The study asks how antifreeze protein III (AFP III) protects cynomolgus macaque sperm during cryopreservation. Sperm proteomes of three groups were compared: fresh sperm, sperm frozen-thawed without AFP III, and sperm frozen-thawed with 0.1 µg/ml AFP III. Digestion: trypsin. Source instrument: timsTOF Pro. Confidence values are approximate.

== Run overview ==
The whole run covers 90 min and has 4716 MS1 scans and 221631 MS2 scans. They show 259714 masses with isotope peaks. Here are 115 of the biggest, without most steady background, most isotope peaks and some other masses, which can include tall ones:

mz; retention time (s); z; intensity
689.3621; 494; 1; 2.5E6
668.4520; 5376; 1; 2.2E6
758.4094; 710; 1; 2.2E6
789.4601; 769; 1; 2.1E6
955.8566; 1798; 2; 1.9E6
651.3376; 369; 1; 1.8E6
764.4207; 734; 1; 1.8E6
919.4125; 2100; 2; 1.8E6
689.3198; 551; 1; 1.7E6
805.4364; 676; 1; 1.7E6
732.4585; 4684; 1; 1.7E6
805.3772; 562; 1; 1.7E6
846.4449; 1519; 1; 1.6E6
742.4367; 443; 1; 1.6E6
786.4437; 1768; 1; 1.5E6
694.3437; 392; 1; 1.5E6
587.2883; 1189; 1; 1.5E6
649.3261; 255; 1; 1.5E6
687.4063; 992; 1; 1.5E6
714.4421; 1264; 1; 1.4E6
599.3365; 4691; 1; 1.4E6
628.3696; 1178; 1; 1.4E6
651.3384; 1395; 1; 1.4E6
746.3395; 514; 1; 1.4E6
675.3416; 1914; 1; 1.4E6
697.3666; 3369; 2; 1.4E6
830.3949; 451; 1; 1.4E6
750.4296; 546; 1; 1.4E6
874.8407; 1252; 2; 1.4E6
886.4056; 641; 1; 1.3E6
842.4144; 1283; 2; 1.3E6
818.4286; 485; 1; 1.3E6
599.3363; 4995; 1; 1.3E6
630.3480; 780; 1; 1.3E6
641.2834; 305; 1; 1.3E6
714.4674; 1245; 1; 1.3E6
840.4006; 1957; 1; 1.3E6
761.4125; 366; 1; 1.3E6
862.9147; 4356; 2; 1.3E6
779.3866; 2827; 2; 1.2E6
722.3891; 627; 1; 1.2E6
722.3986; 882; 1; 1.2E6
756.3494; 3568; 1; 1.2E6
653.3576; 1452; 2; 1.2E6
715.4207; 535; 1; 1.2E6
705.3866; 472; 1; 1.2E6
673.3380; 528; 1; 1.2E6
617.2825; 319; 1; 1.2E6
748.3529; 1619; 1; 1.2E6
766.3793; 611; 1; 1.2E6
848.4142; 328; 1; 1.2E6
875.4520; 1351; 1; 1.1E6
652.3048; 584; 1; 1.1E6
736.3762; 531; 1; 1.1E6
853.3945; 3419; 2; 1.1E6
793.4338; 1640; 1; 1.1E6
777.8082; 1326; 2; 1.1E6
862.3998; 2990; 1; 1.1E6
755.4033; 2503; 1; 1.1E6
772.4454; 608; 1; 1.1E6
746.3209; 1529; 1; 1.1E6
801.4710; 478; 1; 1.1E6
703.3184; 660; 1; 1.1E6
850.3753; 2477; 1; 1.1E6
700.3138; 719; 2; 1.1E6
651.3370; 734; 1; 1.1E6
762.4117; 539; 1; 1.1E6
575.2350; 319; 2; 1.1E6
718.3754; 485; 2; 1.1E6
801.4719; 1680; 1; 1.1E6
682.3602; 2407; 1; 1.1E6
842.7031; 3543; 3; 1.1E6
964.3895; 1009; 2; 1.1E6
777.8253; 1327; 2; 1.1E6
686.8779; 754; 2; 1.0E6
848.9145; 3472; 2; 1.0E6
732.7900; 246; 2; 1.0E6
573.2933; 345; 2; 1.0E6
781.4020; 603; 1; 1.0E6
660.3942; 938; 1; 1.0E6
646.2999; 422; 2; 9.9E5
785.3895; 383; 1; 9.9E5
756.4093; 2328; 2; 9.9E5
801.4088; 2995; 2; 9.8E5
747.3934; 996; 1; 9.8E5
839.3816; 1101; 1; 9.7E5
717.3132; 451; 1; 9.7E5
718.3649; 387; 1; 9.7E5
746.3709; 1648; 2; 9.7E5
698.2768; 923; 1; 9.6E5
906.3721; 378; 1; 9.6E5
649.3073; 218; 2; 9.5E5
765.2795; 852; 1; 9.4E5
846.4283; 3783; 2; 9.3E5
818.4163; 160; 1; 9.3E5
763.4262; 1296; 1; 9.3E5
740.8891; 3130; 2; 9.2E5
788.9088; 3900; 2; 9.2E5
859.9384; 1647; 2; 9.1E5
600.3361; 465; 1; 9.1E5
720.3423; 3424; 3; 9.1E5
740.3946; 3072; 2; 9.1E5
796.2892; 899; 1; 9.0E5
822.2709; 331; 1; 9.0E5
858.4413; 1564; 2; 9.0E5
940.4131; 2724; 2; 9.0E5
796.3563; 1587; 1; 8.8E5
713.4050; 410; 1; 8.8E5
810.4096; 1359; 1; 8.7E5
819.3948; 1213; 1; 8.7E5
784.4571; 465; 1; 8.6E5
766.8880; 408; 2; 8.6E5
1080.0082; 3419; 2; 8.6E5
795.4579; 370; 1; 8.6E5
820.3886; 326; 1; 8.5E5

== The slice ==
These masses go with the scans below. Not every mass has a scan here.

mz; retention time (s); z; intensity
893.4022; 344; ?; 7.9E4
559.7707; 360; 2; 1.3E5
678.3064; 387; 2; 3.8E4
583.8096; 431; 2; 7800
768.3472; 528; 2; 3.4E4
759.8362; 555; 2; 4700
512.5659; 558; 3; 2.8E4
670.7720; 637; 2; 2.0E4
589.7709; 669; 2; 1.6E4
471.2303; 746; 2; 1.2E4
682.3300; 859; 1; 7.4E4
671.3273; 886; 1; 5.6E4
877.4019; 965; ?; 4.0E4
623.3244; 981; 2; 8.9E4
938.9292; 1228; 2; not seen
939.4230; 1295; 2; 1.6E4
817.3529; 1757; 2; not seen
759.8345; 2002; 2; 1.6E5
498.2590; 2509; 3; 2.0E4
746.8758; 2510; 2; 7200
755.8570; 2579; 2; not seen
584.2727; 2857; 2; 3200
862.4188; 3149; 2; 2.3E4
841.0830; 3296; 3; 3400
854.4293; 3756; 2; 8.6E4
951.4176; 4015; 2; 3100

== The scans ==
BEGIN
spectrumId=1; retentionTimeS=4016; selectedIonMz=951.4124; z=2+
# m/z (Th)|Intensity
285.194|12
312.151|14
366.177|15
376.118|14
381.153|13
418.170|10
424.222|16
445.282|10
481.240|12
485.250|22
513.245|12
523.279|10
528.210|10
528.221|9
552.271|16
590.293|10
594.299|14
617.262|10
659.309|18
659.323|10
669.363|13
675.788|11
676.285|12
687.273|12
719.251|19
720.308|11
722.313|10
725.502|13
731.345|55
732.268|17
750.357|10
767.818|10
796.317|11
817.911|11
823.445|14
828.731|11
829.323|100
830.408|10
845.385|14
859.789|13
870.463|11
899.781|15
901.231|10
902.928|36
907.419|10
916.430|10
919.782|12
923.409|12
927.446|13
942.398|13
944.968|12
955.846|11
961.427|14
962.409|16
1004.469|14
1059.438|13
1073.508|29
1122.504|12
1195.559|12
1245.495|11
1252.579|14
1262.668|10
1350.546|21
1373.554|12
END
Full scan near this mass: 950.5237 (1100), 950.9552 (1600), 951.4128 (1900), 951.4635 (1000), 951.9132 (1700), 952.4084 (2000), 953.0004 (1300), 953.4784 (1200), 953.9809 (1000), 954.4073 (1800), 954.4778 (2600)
Peak annotations: b3 = 424.222, b4 = 552.271, y12 2+ = 675.788, y12 2+ M+1 = 676.285, b6-H2O = 722.313, y7-H3PO4 = 731.345, y6 = 732.268, y7 = 829.323, y8 = 942.398, b9 = 1073.508, y11-H3PO4 = 1195.559, y12-H3PO4 = 1252.579, y12 = 1350.546
Assignment: YFLQGMGYIPSAS[Phospho]MTR
P(correct): 45%
Other possibilities: YFLQGMGYIPS[Phospho]ASMTR (25%); YFLQGMGYIPSASMT[Phospho]R (10%)
Positional isomers that this scan does not fully resolve.

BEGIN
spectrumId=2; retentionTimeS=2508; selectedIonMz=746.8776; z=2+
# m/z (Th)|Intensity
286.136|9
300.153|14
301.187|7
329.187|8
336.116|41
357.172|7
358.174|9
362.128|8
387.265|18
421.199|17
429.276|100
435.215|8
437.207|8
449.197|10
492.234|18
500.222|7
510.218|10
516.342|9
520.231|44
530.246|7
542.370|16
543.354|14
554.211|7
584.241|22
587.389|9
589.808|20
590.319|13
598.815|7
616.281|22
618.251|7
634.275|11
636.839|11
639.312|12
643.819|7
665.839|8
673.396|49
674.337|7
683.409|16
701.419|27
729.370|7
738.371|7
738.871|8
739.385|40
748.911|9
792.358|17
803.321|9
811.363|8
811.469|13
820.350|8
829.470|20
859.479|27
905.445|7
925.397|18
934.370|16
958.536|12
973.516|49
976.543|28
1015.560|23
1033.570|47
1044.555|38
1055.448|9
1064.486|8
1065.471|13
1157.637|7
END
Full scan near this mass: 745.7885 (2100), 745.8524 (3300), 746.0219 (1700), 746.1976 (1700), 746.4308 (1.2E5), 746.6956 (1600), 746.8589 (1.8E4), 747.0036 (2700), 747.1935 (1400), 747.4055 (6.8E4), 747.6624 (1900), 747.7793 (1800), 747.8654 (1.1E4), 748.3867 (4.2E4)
Peak annotations: internal GDL = 286.136, internal DLA = 300.153, b3 = 336.116, internal GDLA = 357.172, y4 = 429.276, b4 = 449.197, b5 = 520.231, y5 = 542.370, b6 = 634.275, y11 2+ = 636.839, y6 = 673.396, parent-NH3 2+ = 738.371, parent-NH3 2+ M+1 = 738.871, a7 = 792.358, b7-NH3 = 803.321, b7 = 820.350, y7 = 859.479, b8-NH3 = 934.370, y8 = 973.516, y9 = 1044.555, b9 = 1064.486, y10 = 1157.637
Assignment: YGDLANWMIPGKK
P(correct): 99%
Other possibilities: nothing close

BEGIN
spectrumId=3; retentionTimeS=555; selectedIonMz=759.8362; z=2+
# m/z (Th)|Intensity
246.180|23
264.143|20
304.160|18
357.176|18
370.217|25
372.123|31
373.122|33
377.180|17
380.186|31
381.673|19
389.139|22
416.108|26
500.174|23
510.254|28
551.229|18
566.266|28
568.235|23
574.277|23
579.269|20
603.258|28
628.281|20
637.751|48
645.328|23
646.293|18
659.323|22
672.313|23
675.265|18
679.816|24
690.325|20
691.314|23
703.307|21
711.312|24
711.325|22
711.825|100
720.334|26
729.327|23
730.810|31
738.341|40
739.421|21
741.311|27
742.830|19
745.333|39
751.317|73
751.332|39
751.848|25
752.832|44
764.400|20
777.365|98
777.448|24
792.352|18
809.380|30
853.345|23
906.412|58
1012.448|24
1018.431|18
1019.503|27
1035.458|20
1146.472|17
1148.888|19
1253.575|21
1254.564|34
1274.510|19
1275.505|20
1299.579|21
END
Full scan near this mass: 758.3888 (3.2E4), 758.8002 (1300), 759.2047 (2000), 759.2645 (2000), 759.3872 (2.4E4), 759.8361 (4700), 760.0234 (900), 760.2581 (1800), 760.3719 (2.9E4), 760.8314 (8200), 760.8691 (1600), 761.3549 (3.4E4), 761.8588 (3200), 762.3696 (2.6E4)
Peak annotations: y2 = 304.160, internal LDQ = 357.176, b3 = 372.123, y6-H2O 2+ = 380.186, b4 = 500.174, y8 2+ = 510.254, y9 2+ = 574.277, y11-NH3 2+ = 679.816, y5 = 690.325, parent-NH3 2+ = 751.332, y6 = 777.365, y7 = 906.412, y8 = 1019.503
Assignment: C[Pyro-carbamidomethyl]LDQLESEKEER
P(correct): 40%
Other possibilities: nothing close

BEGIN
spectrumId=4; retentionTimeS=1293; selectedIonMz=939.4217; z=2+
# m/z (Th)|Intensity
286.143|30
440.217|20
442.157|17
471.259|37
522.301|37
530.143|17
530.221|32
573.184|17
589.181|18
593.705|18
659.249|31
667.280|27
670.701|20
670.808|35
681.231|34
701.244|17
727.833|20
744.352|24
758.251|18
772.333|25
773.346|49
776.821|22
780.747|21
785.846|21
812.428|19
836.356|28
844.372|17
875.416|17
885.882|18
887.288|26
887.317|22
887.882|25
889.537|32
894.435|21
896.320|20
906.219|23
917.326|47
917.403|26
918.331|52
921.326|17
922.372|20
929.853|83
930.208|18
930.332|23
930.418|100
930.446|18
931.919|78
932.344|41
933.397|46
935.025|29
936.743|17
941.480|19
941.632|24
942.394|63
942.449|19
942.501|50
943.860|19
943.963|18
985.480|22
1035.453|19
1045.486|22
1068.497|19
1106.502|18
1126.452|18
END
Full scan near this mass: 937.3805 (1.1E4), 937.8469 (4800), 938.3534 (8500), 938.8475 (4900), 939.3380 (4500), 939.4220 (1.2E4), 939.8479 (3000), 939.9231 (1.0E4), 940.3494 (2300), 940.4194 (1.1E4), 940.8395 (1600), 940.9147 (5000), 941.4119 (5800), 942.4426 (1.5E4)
Peak annotations: b13-NH3 2+ = 785.846, parent-NH3 2+ = 930.418
Assignment: SEETKSC[Carbamidomethyl]VVC[Carbamidomethyl]HRNDR via the M+1 peak
P(correct): 20%
Other possibilities: EREDEIATVEC[Carbamidomethyl]INN[Deamidated]GK (15%)

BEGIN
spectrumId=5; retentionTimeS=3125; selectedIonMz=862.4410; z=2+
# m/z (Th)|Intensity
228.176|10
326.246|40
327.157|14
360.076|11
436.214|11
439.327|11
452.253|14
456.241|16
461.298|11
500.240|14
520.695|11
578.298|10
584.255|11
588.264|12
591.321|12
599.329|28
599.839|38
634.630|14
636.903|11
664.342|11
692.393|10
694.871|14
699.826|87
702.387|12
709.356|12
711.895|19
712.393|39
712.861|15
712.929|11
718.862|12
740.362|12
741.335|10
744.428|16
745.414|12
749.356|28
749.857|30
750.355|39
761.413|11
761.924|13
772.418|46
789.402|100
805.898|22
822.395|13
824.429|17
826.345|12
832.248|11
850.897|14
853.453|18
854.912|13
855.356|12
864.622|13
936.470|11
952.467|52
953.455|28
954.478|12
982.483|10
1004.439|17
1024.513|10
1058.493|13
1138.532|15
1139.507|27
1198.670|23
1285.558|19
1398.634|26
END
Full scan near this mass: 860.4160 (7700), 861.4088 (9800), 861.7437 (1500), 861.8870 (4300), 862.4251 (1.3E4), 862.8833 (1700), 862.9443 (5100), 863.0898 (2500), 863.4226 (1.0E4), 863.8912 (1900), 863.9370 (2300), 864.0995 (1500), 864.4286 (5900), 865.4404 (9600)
Peak annotations: b3 = 326.246, b4 = 439.327, y12 2+ = 699.826, y13-H2O 2+ = 740.362, a7 = 744.428, y13 2+ = 749.356, y13 2+ M+1 = 749.857, y13 2+ M+2 = 750.355, b7 = 772.418, y7 = 789.402, y14 2+ = 805.898, parent-H2O 2+ = 853.453, y8 = 952.467, y10 = 1138.532, y11 = 1285.558, y12 = 1398.634
Assignment: IIVLM[Oxidation]DAYGSELVER
P(correct): 99%
Other possibilities: nothing close

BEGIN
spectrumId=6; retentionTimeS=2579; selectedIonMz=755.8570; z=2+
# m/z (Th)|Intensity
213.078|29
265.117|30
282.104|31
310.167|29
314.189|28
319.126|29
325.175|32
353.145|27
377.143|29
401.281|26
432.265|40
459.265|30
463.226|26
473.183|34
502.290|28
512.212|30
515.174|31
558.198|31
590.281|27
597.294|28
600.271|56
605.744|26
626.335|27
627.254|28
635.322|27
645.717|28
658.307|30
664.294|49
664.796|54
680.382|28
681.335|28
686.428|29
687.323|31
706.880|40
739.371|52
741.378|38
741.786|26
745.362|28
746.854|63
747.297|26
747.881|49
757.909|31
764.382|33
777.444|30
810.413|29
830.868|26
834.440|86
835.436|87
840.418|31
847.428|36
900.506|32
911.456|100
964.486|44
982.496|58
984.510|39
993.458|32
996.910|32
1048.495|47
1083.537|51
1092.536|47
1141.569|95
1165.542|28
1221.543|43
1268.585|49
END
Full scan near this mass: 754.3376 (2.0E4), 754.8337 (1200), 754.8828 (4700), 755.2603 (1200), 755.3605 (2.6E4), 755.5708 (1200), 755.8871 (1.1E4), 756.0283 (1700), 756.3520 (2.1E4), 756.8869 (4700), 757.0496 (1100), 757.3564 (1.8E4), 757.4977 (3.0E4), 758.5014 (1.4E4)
Peak annotations: b3-H2O = 282.104, b4-H2O = 353.145, y4 = 463.226, y12-H2O 2+ = 597.294, b7 = 600.271, y6 = 739.371, parent-H2O 2+ = 746.854, y7 = 810.413, y8 = 911.456, y9-H2O = 964.486, y9 = 982.496, b11 = 1048.495, y10 = 1083.537
Assignment: PDSAGTATAYLC[Carbamidomethyl]GVK
P(correct): 85%
Other possibilities: nothing close

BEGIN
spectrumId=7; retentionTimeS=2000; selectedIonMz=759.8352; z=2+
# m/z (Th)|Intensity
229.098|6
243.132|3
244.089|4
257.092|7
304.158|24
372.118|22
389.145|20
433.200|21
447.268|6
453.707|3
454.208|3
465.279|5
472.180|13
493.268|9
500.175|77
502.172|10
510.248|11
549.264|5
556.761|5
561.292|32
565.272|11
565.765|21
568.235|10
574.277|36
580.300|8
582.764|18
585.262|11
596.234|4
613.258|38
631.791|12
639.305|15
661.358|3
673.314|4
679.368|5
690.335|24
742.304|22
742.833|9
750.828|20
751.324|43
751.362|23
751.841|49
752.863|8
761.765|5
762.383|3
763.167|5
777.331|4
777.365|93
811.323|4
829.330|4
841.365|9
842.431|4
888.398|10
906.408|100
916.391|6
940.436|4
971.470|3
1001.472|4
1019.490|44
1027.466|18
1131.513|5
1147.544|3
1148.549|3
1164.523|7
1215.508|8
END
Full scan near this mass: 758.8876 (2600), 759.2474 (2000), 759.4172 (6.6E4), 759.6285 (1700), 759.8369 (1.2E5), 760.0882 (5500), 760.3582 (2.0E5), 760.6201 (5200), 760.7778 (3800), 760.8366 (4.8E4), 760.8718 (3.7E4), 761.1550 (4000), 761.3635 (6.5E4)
Peak annotations: a2 = 229.098, internal LE = 243.132, internal DQ = 244.089, b2 = 257.092, y2 = 304.158, b3 = 372.118, y3 = 433.200, y7 2+ = 453.707, y7 2+ M+1 = 454.208, a4 = 472.180, b4 = 500.175, y8 2+ = 510.248, y4 = 561.292, y9-H2O 2+ = 565.272, y9-NH3 2+ = 565.765, y9 2+ = 574.277, a5 = 585.262, b5-NH3 = 596.234, b5 = 613.258, y10 2+ = 631.791, y5-NH3 = 673.314, y5 = 690.335, b6 = 742.304, parent-H2O 2+ = 750.828, parent-NH3 2+ = 751.324, y6 = 777.365, b7-H2O = 811.323, b7 = 829.330, y7-H2O = 888.398, y7 = 906.408, y8-H2O = 1001.472, y8 = 1019.490, y9 = 1147.544, y9 M+1 = 1148.549, b10 = 1215.508
Assignment: C[Pyro-carbamidomethyl]LDQLESEKEER
P(correct): 75%
Other possibilities: nothing close

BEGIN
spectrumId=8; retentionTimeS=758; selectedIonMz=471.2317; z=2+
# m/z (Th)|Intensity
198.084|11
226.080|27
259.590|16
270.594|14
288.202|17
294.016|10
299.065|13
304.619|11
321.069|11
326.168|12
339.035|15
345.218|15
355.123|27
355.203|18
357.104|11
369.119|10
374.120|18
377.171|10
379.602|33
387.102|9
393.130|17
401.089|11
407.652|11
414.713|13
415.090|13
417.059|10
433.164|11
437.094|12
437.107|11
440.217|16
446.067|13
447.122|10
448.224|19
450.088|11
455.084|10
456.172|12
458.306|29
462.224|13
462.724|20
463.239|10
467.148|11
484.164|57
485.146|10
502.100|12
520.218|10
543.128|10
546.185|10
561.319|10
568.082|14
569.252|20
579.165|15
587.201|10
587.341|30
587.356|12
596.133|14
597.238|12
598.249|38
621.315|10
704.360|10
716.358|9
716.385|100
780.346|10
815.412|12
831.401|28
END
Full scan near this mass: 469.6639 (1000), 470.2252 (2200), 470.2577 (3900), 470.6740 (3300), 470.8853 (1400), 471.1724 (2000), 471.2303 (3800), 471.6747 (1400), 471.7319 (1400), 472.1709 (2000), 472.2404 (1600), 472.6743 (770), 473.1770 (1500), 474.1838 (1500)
Peak annotations: a2 = 198.084, b2 = 226.080, y3 = 345.218, b3 = 355.123, a4 = 456.172, y4 = 458.306, parent-H2O 2+ = 462.224, parent-NH3 2+ = 462.724, b4-NH3 = 467.148, b4 = 484.164, a5 = 569.252, y5 = 587.356, b5 = 597.238, y6 = 716.385
Assignment: QD[Dehydrated]EELLGR
P(correct): 80%
Other possibilities: nothing close

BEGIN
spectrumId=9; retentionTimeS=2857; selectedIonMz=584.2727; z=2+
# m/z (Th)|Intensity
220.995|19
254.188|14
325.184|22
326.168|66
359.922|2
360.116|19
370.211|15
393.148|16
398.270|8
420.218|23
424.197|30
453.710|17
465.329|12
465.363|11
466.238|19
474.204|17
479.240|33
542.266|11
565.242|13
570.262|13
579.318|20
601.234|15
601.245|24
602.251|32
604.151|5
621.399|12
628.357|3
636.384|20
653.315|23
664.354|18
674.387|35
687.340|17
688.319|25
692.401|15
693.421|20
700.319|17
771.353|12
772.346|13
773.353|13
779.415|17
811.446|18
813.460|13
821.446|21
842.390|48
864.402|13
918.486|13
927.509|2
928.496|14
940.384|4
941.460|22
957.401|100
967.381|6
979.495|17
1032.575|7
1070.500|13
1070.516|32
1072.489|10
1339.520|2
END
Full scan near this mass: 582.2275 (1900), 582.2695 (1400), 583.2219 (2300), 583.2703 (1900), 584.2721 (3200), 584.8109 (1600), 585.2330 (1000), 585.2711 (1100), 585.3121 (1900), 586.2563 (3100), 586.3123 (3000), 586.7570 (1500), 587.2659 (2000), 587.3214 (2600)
Peak annotations: b3 = 326.168, y4 = 601.245, y5 = 700.319, y6 = 771.353, y7 = 842.390, y8-NH3 = 940.384, y9 = 1070.500
Assignment: PLDAAVEC[Carbamidomethyl]HR
P(correct): 99%
Other possibilities: nothing close

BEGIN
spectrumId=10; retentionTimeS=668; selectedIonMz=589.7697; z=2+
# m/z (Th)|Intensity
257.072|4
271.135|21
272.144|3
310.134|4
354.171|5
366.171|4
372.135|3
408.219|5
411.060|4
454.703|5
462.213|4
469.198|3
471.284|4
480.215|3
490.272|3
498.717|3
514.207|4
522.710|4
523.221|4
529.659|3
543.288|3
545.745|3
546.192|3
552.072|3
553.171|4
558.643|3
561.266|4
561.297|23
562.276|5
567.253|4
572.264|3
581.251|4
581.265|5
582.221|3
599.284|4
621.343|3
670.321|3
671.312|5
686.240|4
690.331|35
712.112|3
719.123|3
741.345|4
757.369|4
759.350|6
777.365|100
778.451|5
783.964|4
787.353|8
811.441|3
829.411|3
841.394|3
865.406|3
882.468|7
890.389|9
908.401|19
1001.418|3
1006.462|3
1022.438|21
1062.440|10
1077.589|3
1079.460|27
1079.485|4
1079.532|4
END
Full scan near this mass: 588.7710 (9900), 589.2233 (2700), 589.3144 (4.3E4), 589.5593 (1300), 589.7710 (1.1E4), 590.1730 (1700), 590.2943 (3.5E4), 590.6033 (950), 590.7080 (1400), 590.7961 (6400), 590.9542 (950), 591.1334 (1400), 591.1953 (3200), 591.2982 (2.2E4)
Peak annotations: b3 = 271.135, y5-H2O 2+ = 272.144, y8 2+ = 454.703, y5-H2O = 543.288, y5 = 561.297, parent-NH3 2+ = 581.265, y6 = 690.331, y7-H2O = 759.350, y7 = 777.365, y8-H2O = 890.389, y8 = 908.401, y9 = 1022.438, y10-NH3 = 1062.440, y10 = 1079.485
Assignment: VGNMSESELGR
P(correct): 99%
Other possibilities: nothing close

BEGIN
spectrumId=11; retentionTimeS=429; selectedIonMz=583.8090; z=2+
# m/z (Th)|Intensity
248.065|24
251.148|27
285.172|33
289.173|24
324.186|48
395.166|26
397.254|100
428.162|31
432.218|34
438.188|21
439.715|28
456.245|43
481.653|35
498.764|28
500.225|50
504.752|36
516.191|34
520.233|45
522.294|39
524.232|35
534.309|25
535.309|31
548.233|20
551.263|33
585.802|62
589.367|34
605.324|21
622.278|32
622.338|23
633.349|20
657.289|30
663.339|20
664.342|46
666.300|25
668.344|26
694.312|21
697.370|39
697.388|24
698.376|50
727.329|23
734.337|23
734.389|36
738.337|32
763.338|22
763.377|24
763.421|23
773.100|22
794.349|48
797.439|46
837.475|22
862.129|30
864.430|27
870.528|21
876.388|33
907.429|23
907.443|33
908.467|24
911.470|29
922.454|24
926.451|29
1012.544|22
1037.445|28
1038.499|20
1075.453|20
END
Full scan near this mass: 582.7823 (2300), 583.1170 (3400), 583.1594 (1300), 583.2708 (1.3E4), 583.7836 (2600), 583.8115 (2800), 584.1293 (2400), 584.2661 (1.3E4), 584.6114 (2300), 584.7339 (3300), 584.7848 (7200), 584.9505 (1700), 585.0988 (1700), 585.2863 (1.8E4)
Peak annotations: y3 = 397.254, y8 2+ = 498.764, y4 = 534.309, y5 = 697.370, b8 = 907.443, y7-NH3 = 908.467
Assignment: IGAEVYHHLK
P(correct): 60%
Other possibilities: nothing close

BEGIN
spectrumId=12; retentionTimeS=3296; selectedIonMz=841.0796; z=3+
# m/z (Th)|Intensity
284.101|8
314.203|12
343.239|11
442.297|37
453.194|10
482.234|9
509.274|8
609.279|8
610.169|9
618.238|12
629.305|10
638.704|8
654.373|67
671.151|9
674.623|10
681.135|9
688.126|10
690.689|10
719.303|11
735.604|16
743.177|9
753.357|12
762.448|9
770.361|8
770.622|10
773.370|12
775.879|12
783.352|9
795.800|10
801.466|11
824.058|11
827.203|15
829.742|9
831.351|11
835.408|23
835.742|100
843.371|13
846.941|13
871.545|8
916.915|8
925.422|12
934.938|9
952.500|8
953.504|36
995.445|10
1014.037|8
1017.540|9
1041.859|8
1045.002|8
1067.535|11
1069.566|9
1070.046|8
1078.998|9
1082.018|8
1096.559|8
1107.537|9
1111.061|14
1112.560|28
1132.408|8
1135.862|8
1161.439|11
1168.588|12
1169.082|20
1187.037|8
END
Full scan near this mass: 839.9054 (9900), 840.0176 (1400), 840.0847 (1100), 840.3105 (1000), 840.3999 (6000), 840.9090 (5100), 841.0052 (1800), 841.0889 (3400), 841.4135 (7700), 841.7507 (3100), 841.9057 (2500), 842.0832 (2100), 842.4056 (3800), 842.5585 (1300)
Peak annotations: b2-NH3 = 284.101, y4 = 442.297, b5 = 618.238, y6 = 654.373, b7 = 831.351, parent-NH3 3+ = 835.408, b16-H2O 2+ = 925.422, y17 2+ = 952.500, y19 2+ = 1067.535, y20 2+ = 1111.061
Assignment: WNSTEVNELHETLQSVPDVPVK
P(correct): 90%
Other possibilities: nothing close

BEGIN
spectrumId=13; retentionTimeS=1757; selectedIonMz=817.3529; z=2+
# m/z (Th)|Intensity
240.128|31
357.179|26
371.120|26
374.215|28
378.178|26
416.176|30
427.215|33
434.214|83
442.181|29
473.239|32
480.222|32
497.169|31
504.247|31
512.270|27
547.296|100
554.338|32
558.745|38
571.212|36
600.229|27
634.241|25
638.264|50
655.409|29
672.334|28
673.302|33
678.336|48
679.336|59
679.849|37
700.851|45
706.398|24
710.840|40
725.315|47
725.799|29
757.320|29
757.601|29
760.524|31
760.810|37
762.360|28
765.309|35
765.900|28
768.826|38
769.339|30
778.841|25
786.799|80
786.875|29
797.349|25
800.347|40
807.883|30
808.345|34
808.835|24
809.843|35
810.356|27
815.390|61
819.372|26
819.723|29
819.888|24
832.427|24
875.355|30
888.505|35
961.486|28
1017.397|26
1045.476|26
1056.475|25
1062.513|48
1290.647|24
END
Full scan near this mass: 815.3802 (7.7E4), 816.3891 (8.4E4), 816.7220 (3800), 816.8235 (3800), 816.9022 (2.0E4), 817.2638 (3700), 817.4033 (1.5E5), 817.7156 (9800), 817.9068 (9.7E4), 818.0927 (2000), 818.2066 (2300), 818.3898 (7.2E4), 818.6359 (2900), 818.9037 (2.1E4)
Peak annotations: y3 = 434.214, y4 = 547.296, b6-H2O = 571.212, y5 = 678.336, y12 2+ = 725.315, y13 2+ = 768.826, parent-H2O 2+ = 808.345, parent-NH3 2+ = 808.835, y6 = 815.390, y8 = 1045.476
Assignment: PSGDMTETHMLC[Carbamidomethyl]VR
P(correct): 99%
Other possibilities: nothing close

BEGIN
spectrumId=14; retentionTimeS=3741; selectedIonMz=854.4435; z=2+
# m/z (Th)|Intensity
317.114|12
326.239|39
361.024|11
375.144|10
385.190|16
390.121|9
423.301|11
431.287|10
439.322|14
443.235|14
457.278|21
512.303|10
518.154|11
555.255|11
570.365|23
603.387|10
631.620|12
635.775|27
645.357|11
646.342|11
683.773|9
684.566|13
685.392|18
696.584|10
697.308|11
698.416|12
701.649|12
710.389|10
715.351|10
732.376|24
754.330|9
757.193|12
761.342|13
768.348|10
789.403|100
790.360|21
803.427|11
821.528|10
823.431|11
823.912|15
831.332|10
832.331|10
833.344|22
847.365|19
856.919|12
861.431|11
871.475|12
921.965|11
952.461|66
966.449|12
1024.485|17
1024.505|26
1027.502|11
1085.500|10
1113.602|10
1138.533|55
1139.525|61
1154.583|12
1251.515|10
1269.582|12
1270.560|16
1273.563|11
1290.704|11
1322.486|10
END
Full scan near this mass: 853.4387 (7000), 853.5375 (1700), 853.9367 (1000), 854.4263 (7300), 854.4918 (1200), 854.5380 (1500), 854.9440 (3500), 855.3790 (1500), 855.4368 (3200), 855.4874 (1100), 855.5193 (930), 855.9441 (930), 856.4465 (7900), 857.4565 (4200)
Relative to scan 5, the neutral mass is about 16.00 Da lighter. Shared peaks include scan 5's b3, b4, y7, y8 and y10. Shifted by that mass: scan 5's y11 to 1269.582.
Peak annotations: b3 = 326.239, b4 = 439.322, internal IVLM = 457.278, b5 = 570.365, y5 = 645.357, b6 = 685.392, y6-NH3 = 715.351, y6 = 732.376, y7 = 789.403, y8 = 952.461, y10 = 1138.533, y11 = 1269.582
Assignment: IIVLMDAYGSELVER
P(correct): 99%
Other possibilities: nothing close

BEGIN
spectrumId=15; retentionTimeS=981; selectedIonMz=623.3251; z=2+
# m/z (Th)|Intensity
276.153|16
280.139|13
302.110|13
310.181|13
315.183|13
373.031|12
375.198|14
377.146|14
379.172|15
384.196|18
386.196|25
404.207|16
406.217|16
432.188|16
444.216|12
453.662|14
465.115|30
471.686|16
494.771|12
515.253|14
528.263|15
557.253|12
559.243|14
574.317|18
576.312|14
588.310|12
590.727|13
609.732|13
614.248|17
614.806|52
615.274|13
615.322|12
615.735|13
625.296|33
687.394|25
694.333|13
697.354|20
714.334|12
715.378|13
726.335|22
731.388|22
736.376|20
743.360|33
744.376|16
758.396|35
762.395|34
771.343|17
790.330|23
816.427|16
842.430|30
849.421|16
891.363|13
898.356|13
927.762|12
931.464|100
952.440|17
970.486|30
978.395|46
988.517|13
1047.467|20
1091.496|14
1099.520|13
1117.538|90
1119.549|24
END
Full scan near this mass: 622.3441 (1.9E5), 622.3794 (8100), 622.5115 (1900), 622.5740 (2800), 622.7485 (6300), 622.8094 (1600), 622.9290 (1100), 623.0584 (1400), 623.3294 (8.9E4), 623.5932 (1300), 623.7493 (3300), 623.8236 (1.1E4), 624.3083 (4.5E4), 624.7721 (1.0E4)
Peak annotations: y2 = 276.153, b2 = 315.183, y3-H2O = 386.196, y3 = 404.207, b4 = 559.243, y5 = 574.317, parent-NH3 2+ = 614.806, y6 = 687.394, b6-NH3 = 726.335, b6 = 743.360, y7 = 816.427, b7 = 842.430, y8 = 931.464, b8 = 970.486, b9 = 1099.520, y9 = 1117.538
Assignment: KWDELAVQEK
P(correct): 99%
Other possibilities: nothing close

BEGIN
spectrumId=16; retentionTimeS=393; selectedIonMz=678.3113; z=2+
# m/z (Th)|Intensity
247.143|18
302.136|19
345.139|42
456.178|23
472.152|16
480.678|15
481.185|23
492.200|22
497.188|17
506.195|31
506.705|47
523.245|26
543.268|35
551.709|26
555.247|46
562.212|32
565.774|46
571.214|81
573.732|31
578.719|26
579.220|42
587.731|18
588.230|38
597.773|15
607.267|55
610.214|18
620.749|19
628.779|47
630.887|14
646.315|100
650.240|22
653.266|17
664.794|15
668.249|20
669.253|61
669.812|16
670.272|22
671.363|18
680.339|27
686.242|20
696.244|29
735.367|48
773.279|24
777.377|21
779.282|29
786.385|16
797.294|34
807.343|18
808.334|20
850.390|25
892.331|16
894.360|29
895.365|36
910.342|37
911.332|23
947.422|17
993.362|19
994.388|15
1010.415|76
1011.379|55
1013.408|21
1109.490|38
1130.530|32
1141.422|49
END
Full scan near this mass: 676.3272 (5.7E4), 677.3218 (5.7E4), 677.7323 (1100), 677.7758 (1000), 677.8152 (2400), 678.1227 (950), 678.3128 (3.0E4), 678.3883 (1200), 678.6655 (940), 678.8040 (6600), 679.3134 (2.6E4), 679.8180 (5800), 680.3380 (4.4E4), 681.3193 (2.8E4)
Peak annotations: b2 = 247.143, y4-H2O = 492.200, y9-CH4SO 2+ = 523.245, y5-CH4SO = 543.268, y9 2+ = 555.247, y5 = 607.267, y10 2+ = 628.779, parent-CH4SO 2+ = 646.315, parent-NH3 2+ = 669.812, y6-CH4SO = 671.363, y6 = 735.367, y7 = 850.390, y8 = 1010.415, y9 = 1109.490
Assignment: VFVC[Carbamidomethyl]DKPESM[Oxidation]K
P(correct): 99%
Other possibilities: nothing close

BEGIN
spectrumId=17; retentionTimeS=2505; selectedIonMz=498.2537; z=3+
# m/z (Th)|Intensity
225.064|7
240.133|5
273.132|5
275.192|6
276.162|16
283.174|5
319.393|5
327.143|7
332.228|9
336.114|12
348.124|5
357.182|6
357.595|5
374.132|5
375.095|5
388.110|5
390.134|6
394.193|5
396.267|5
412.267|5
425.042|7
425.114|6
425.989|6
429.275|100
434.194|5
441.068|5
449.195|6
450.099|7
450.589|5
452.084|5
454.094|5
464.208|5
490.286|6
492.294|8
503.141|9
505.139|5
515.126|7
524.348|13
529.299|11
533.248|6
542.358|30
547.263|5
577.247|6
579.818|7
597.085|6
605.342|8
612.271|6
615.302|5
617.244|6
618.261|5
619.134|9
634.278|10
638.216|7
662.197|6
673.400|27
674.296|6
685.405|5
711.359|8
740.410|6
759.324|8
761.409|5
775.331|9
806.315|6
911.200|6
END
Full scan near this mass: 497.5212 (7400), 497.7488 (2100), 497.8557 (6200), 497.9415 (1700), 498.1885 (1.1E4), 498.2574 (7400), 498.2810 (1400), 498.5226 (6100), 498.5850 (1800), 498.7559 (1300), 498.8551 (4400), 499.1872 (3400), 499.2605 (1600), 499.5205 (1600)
The same neutral mass as scan 2, in a different charge state and at about the same time. Shared peaks include scan 2's b3, b4, b6, y4, y5 and y6.
Peak annotations: internal PGK = 283.174, y3 = 332.228, b3 = 336.114, y4 = 429.275, b4 = 449.195, y5 = 542.358, b6-NH3 = 617.244, b6 = 634.278, y6 = 673.400
Assignment: YGDLANWMIPGKK
P(correct): 99%
Other possibilities: nothing close

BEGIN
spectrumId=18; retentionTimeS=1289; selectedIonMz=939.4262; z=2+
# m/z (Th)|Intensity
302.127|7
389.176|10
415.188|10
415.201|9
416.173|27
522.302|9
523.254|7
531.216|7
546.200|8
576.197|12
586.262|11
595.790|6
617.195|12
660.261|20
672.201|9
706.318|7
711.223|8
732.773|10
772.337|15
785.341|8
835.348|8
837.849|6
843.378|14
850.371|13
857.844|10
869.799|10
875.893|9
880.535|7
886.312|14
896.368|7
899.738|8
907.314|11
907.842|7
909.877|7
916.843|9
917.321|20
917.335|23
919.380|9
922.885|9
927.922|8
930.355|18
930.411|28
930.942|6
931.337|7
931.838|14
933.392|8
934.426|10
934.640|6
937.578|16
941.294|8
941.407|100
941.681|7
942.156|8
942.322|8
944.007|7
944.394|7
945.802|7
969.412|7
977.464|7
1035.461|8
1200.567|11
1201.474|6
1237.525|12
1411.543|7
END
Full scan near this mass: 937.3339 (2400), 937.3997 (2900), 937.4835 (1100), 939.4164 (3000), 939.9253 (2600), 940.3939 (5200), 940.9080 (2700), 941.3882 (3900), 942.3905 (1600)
Peak annotations: y3-NH3 = 302.127, b3 = 415.188, y4-NH3 = 416.173, y6 = 706.318, b6 = 772.337, y7 = 835.348, b14 2+ = 837.849, b7 = 843.378, b15-NH3 2+ = 857.844, parent-H2O 2+ = 930.411, y8 = 934.426, y9 = 1035.461
Assignment: EREDEIATVEC[Carbamidomethyl]INN[Deamidated]GK
P(correct): 65%
Other possibilities: nothing close

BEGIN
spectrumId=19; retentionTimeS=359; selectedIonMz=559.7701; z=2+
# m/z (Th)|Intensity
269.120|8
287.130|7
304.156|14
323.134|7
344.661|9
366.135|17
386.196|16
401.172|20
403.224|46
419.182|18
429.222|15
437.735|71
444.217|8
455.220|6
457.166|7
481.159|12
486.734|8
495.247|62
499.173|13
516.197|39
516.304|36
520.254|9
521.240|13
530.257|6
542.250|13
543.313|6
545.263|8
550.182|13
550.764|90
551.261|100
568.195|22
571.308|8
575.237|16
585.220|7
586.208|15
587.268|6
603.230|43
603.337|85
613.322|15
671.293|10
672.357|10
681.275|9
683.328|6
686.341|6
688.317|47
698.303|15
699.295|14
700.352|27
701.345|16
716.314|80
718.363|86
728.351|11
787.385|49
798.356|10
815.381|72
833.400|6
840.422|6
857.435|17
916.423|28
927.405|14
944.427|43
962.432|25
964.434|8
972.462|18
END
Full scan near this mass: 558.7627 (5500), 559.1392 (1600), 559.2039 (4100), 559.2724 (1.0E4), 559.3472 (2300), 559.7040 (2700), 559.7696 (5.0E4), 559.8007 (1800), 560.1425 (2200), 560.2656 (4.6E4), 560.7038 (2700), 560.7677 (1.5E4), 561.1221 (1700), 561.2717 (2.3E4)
Peak annotations: y2-NH3 = 287.130, y2 = 304.156, y3-NH3 = 386.196, b3 = 401.172, y3 = 403.224, y7-NH3 2+ = 429.222, y7 2+ = 437.735, y8-NH3 2+ = 486.734, y8 2+ = 495.247, b4-NH3 = 499.173, b4 = 516.197, y4 = 516.304, parent-H2O 2+ = 550.764, parent-H2O 2+ M+1 = 551.261, a5 = 575.237, b5-H2O = 585.220, b5-NH3 = 586.208, b5 = 603.230, y5 = 603.337, a6 = 688.317, b6-H2O = 698.303, y6-H2O = 700.352, b6 = 716.314, y6 = 718.363, a7 = 787.385, b7-NH3 = 798.356, b7 = 815.381, y7-NH3 = 857.435, a8 = 916.423, b8 = 944.427, y8-NH3 = 972.462
Assignment: EDRDSLVER
P(correct): 99%
Other possibilities: nothing close

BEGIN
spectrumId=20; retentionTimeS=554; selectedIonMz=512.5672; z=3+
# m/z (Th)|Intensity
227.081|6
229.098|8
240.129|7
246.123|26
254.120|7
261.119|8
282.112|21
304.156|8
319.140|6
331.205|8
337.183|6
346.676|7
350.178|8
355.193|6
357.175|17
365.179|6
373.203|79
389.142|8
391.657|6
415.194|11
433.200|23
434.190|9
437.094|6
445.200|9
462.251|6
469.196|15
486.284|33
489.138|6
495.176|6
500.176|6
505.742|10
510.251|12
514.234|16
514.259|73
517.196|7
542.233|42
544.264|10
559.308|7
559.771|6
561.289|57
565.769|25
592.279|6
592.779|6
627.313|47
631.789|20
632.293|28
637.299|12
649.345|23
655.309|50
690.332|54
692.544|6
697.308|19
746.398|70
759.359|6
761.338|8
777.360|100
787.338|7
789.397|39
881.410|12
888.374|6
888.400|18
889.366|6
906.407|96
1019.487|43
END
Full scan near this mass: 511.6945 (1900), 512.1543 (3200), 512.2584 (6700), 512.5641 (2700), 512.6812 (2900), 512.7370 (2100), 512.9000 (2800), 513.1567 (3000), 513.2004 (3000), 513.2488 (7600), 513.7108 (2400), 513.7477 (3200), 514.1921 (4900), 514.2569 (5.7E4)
Peak annotations: a2 = 246.123, y2 = 304.156, internal LDQ = 357.175, b3 = 389.142, y3-H2O = 415.194, y3 = 433.200, y7-NH3 2+ = 445.200, b4-NH3 = 500.176, y8 2+ = 510.251, b4 = 517.196, y4-NH3 = 544.264, y4 = 561.289, y9-NH3 2+ = 565.769, y10 2+ = 631.789, y10 2+ M+1 = 632.293, y5 = 690.332, y6-H2O = 759.359, y6 = 777.360, y7-H2O = 888.400, y7-NH3 = 889.366, y7 = 906.407, y8 = 1019.487
Assignment: C[Carbamidomethyl]LDQLESEKEER
P(correct): 99%
Other possibilities: nothing close

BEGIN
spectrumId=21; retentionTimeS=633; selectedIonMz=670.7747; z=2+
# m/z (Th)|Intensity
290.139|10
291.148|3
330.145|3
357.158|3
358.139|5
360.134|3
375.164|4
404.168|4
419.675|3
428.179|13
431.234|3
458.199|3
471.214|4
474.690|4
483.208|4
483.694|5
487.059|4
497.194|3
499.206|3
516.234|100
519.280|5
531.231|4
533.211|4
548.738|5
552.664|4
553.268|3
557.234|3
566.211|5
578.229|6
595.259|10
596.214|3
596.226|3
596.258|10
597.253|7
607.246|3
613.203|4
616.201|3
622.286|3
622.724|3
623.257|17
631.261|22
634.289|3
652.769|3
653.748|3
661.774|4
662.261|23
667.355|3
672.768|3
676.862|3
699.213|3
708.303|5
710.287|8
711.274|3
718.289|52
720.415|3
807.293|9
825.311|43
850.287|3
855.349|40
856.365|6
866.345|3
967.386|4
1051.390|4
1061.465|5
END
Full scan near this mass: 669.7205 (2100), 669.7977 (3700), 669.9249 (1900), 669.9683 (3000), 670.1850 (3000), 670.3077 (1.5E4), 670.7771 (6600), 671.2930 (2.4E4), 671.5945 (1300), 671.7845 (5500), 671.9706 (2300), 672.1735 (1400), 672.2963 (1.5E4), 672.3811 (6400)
Peak annotations: y2 = 290.139, a3 = 330.145, b3 = 358.139, y7 2+ = 428.179, y8-NH3 2+ = 483.694, y4-NH3 = 499.206, y4 = 516.234, a5 = 595.259, b5 = 623.257, y5 = 631.261, parent-H2O 2+ = 661.774, parent-NH3 2+ = 662.261, b6 = 710.287, y6 = 718.289, b7-H2O = 807.293, b7 = 825.311, y7 = 855.349
Assignment: C[Pyro-carbamidomethyl]TLQHSDPEDR
P(correct): 75%
Other possibilities: nothing close

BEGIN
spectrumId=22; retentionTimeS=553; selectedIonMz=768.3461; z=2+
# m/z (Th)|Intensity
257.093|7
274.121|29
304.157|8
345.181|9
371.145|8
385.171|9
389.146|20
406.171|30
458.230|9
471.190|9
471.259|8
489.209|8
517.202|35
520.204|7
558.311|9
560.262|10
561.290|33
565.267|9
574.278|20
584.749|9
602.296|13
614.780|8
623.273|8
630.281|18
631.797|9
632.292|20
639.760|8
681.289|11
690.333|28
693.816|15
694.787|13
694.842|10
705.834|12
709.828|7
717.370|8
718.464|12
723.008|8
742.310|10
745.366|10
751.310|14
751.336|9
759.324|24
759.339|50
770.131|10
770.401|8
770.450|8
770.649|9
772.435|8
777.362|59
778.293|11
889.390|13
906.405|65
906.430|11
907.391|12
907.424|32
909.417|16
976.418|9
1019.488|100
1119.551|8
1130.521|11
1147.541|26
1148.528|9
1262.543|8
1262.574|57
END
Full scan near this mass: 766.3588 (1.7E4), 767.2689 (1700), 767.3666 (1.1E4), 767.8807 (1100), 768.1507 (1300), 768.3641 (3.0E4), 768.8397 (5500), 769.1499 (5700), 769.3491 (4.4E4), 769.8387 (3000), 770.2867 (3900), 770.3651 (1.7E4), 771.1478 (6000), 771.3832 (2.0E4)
The same neutral mass as scan 20, at another charge and at about the same time. Recurring here: scan 20's b4, y2, y4, y5, y6, y7, y8 and y10 2+.
Peak annotations: b2 = 274.121, y2 = 304.157, b3 = 389.146, a4 = 489.209, b4 = 517.202, y4 = 561.290, y9-H2O 2+ = 565.267, y9 2+ = 574.278, y10-NH3 2+ = 623.273, b5 = 630.281, y10 2+ = 631.797, b11 2+ = 681.289, y5 = 690.333, b6-NH3 = 742.310, b6 = 759.339, y6 = 777.362, y7-NH3 = 889.390, y7 = 906.405, y8 = 1019.488, y9-NH3 = 1130.521, y9 = 1147.541, y10 = 1262.574
Assignment: C[Carbamidomethyl]LDQLESEKEER
P(correct): 99%
Other possibilities: nothing close

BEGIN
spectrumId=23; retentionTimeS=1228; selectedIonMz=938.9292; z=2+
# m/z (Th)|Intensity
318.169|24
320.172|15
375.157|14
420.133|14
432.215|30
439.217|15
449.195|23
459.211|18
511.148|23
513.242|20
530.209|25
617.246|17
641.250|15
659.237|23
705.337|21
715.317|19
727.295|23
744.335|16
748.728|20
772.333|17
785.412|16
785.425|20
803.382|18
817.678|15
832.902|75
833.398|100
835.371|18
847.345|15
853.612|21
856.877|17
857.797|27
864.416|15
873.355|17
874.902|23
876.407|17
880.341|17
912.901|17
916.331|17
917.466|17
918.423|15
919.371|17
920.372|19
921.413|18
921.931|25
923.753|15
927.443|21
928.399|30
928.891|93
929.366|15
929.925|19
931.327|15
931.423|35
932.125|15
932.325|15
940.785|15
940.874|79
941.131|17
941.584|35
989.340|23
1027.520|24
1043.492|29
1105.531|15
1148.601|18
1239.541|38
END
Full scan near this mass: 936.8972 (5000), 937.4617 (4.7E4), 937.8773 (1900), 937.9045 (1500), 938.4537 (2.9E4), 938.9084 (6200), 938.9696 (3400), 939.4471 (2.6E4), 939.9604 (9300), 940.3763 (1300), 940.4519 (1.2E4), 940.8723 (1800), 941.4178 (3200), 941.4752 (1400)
Peak annotations: y3 = 318.169, y4 = 432.215, b9-H2O 2+ = 513.242, b4 = 530.209, b5-H2O = 641.250, y6 = 705.337, b6 = 772.333, b15-H2O 2+ = 856.877, parent-H2O 2+ = 929.925, b9 = 1043.492, y10 = 1105.531
Assignment: EREDEIATVEC[Carbamidomethyl]INNGK
P(correct): 90%
Other possibilities: nothing close

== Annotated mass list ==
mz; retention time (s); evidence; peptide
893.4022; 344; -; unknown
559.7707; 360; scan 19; EDRDSLVER
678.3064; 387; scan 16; VFVC[Carbamidomethyl]DKPESM[Oxidation]K
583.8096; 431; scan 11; IGAEVYHHLK (uncertain)
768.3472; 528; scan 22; C[Carbamidomethyl]LDQLESEKEER
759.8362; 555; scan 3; C[Pyro-carbamidomethyl]LDQLESEKEER (only a guess)
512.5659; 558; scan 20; C[Carbamidomethyl]LDQLESEKEER
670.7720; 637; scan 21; C[Pyro-carbamidomethyl]TLQHSDPEDR (uncertain)
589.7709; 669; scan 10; VGNMSESELGR
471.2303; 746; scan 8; QD[Dehydrated]EELLGR (uncertain)
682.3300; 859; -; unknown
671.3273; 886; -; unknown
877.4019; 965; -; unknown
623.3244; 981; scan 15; KWDELAVQEK
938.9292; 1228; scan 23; EREDEIATVEC[Carbamidomethyl]INNGK
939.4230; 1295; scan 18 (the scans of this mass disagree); EREDEIATVEC[Carbamidomethyl]INN[Deamidated]GK (uncertain)
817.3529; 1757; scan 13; PSGDMTETHMLC[Carbamidomethyl]VR
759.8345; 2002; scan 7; C[Pyro-carbamidomethyl]LDQLESEKEER (uncertain)
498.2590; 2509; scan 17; YGDLANWMIPGKK
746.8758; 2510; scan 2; YGDLANWMIPGKK
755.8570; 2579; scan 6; PDSAGTATAYLC[Carbamidomethyl]GVK
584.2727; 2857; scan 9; PLDAAVEC[Carbamidomethyl]HR
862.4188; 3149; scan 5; IIVLM[Oxidation]DAYGSELVER
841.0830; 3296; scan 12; WNSTEVNELHETLQSVPDVPVK
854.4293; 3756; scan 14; IIVLMDAYGSELVER
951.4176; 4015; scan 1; YFLQGMGYIPSAS[Phospho]MTR (site uncertain)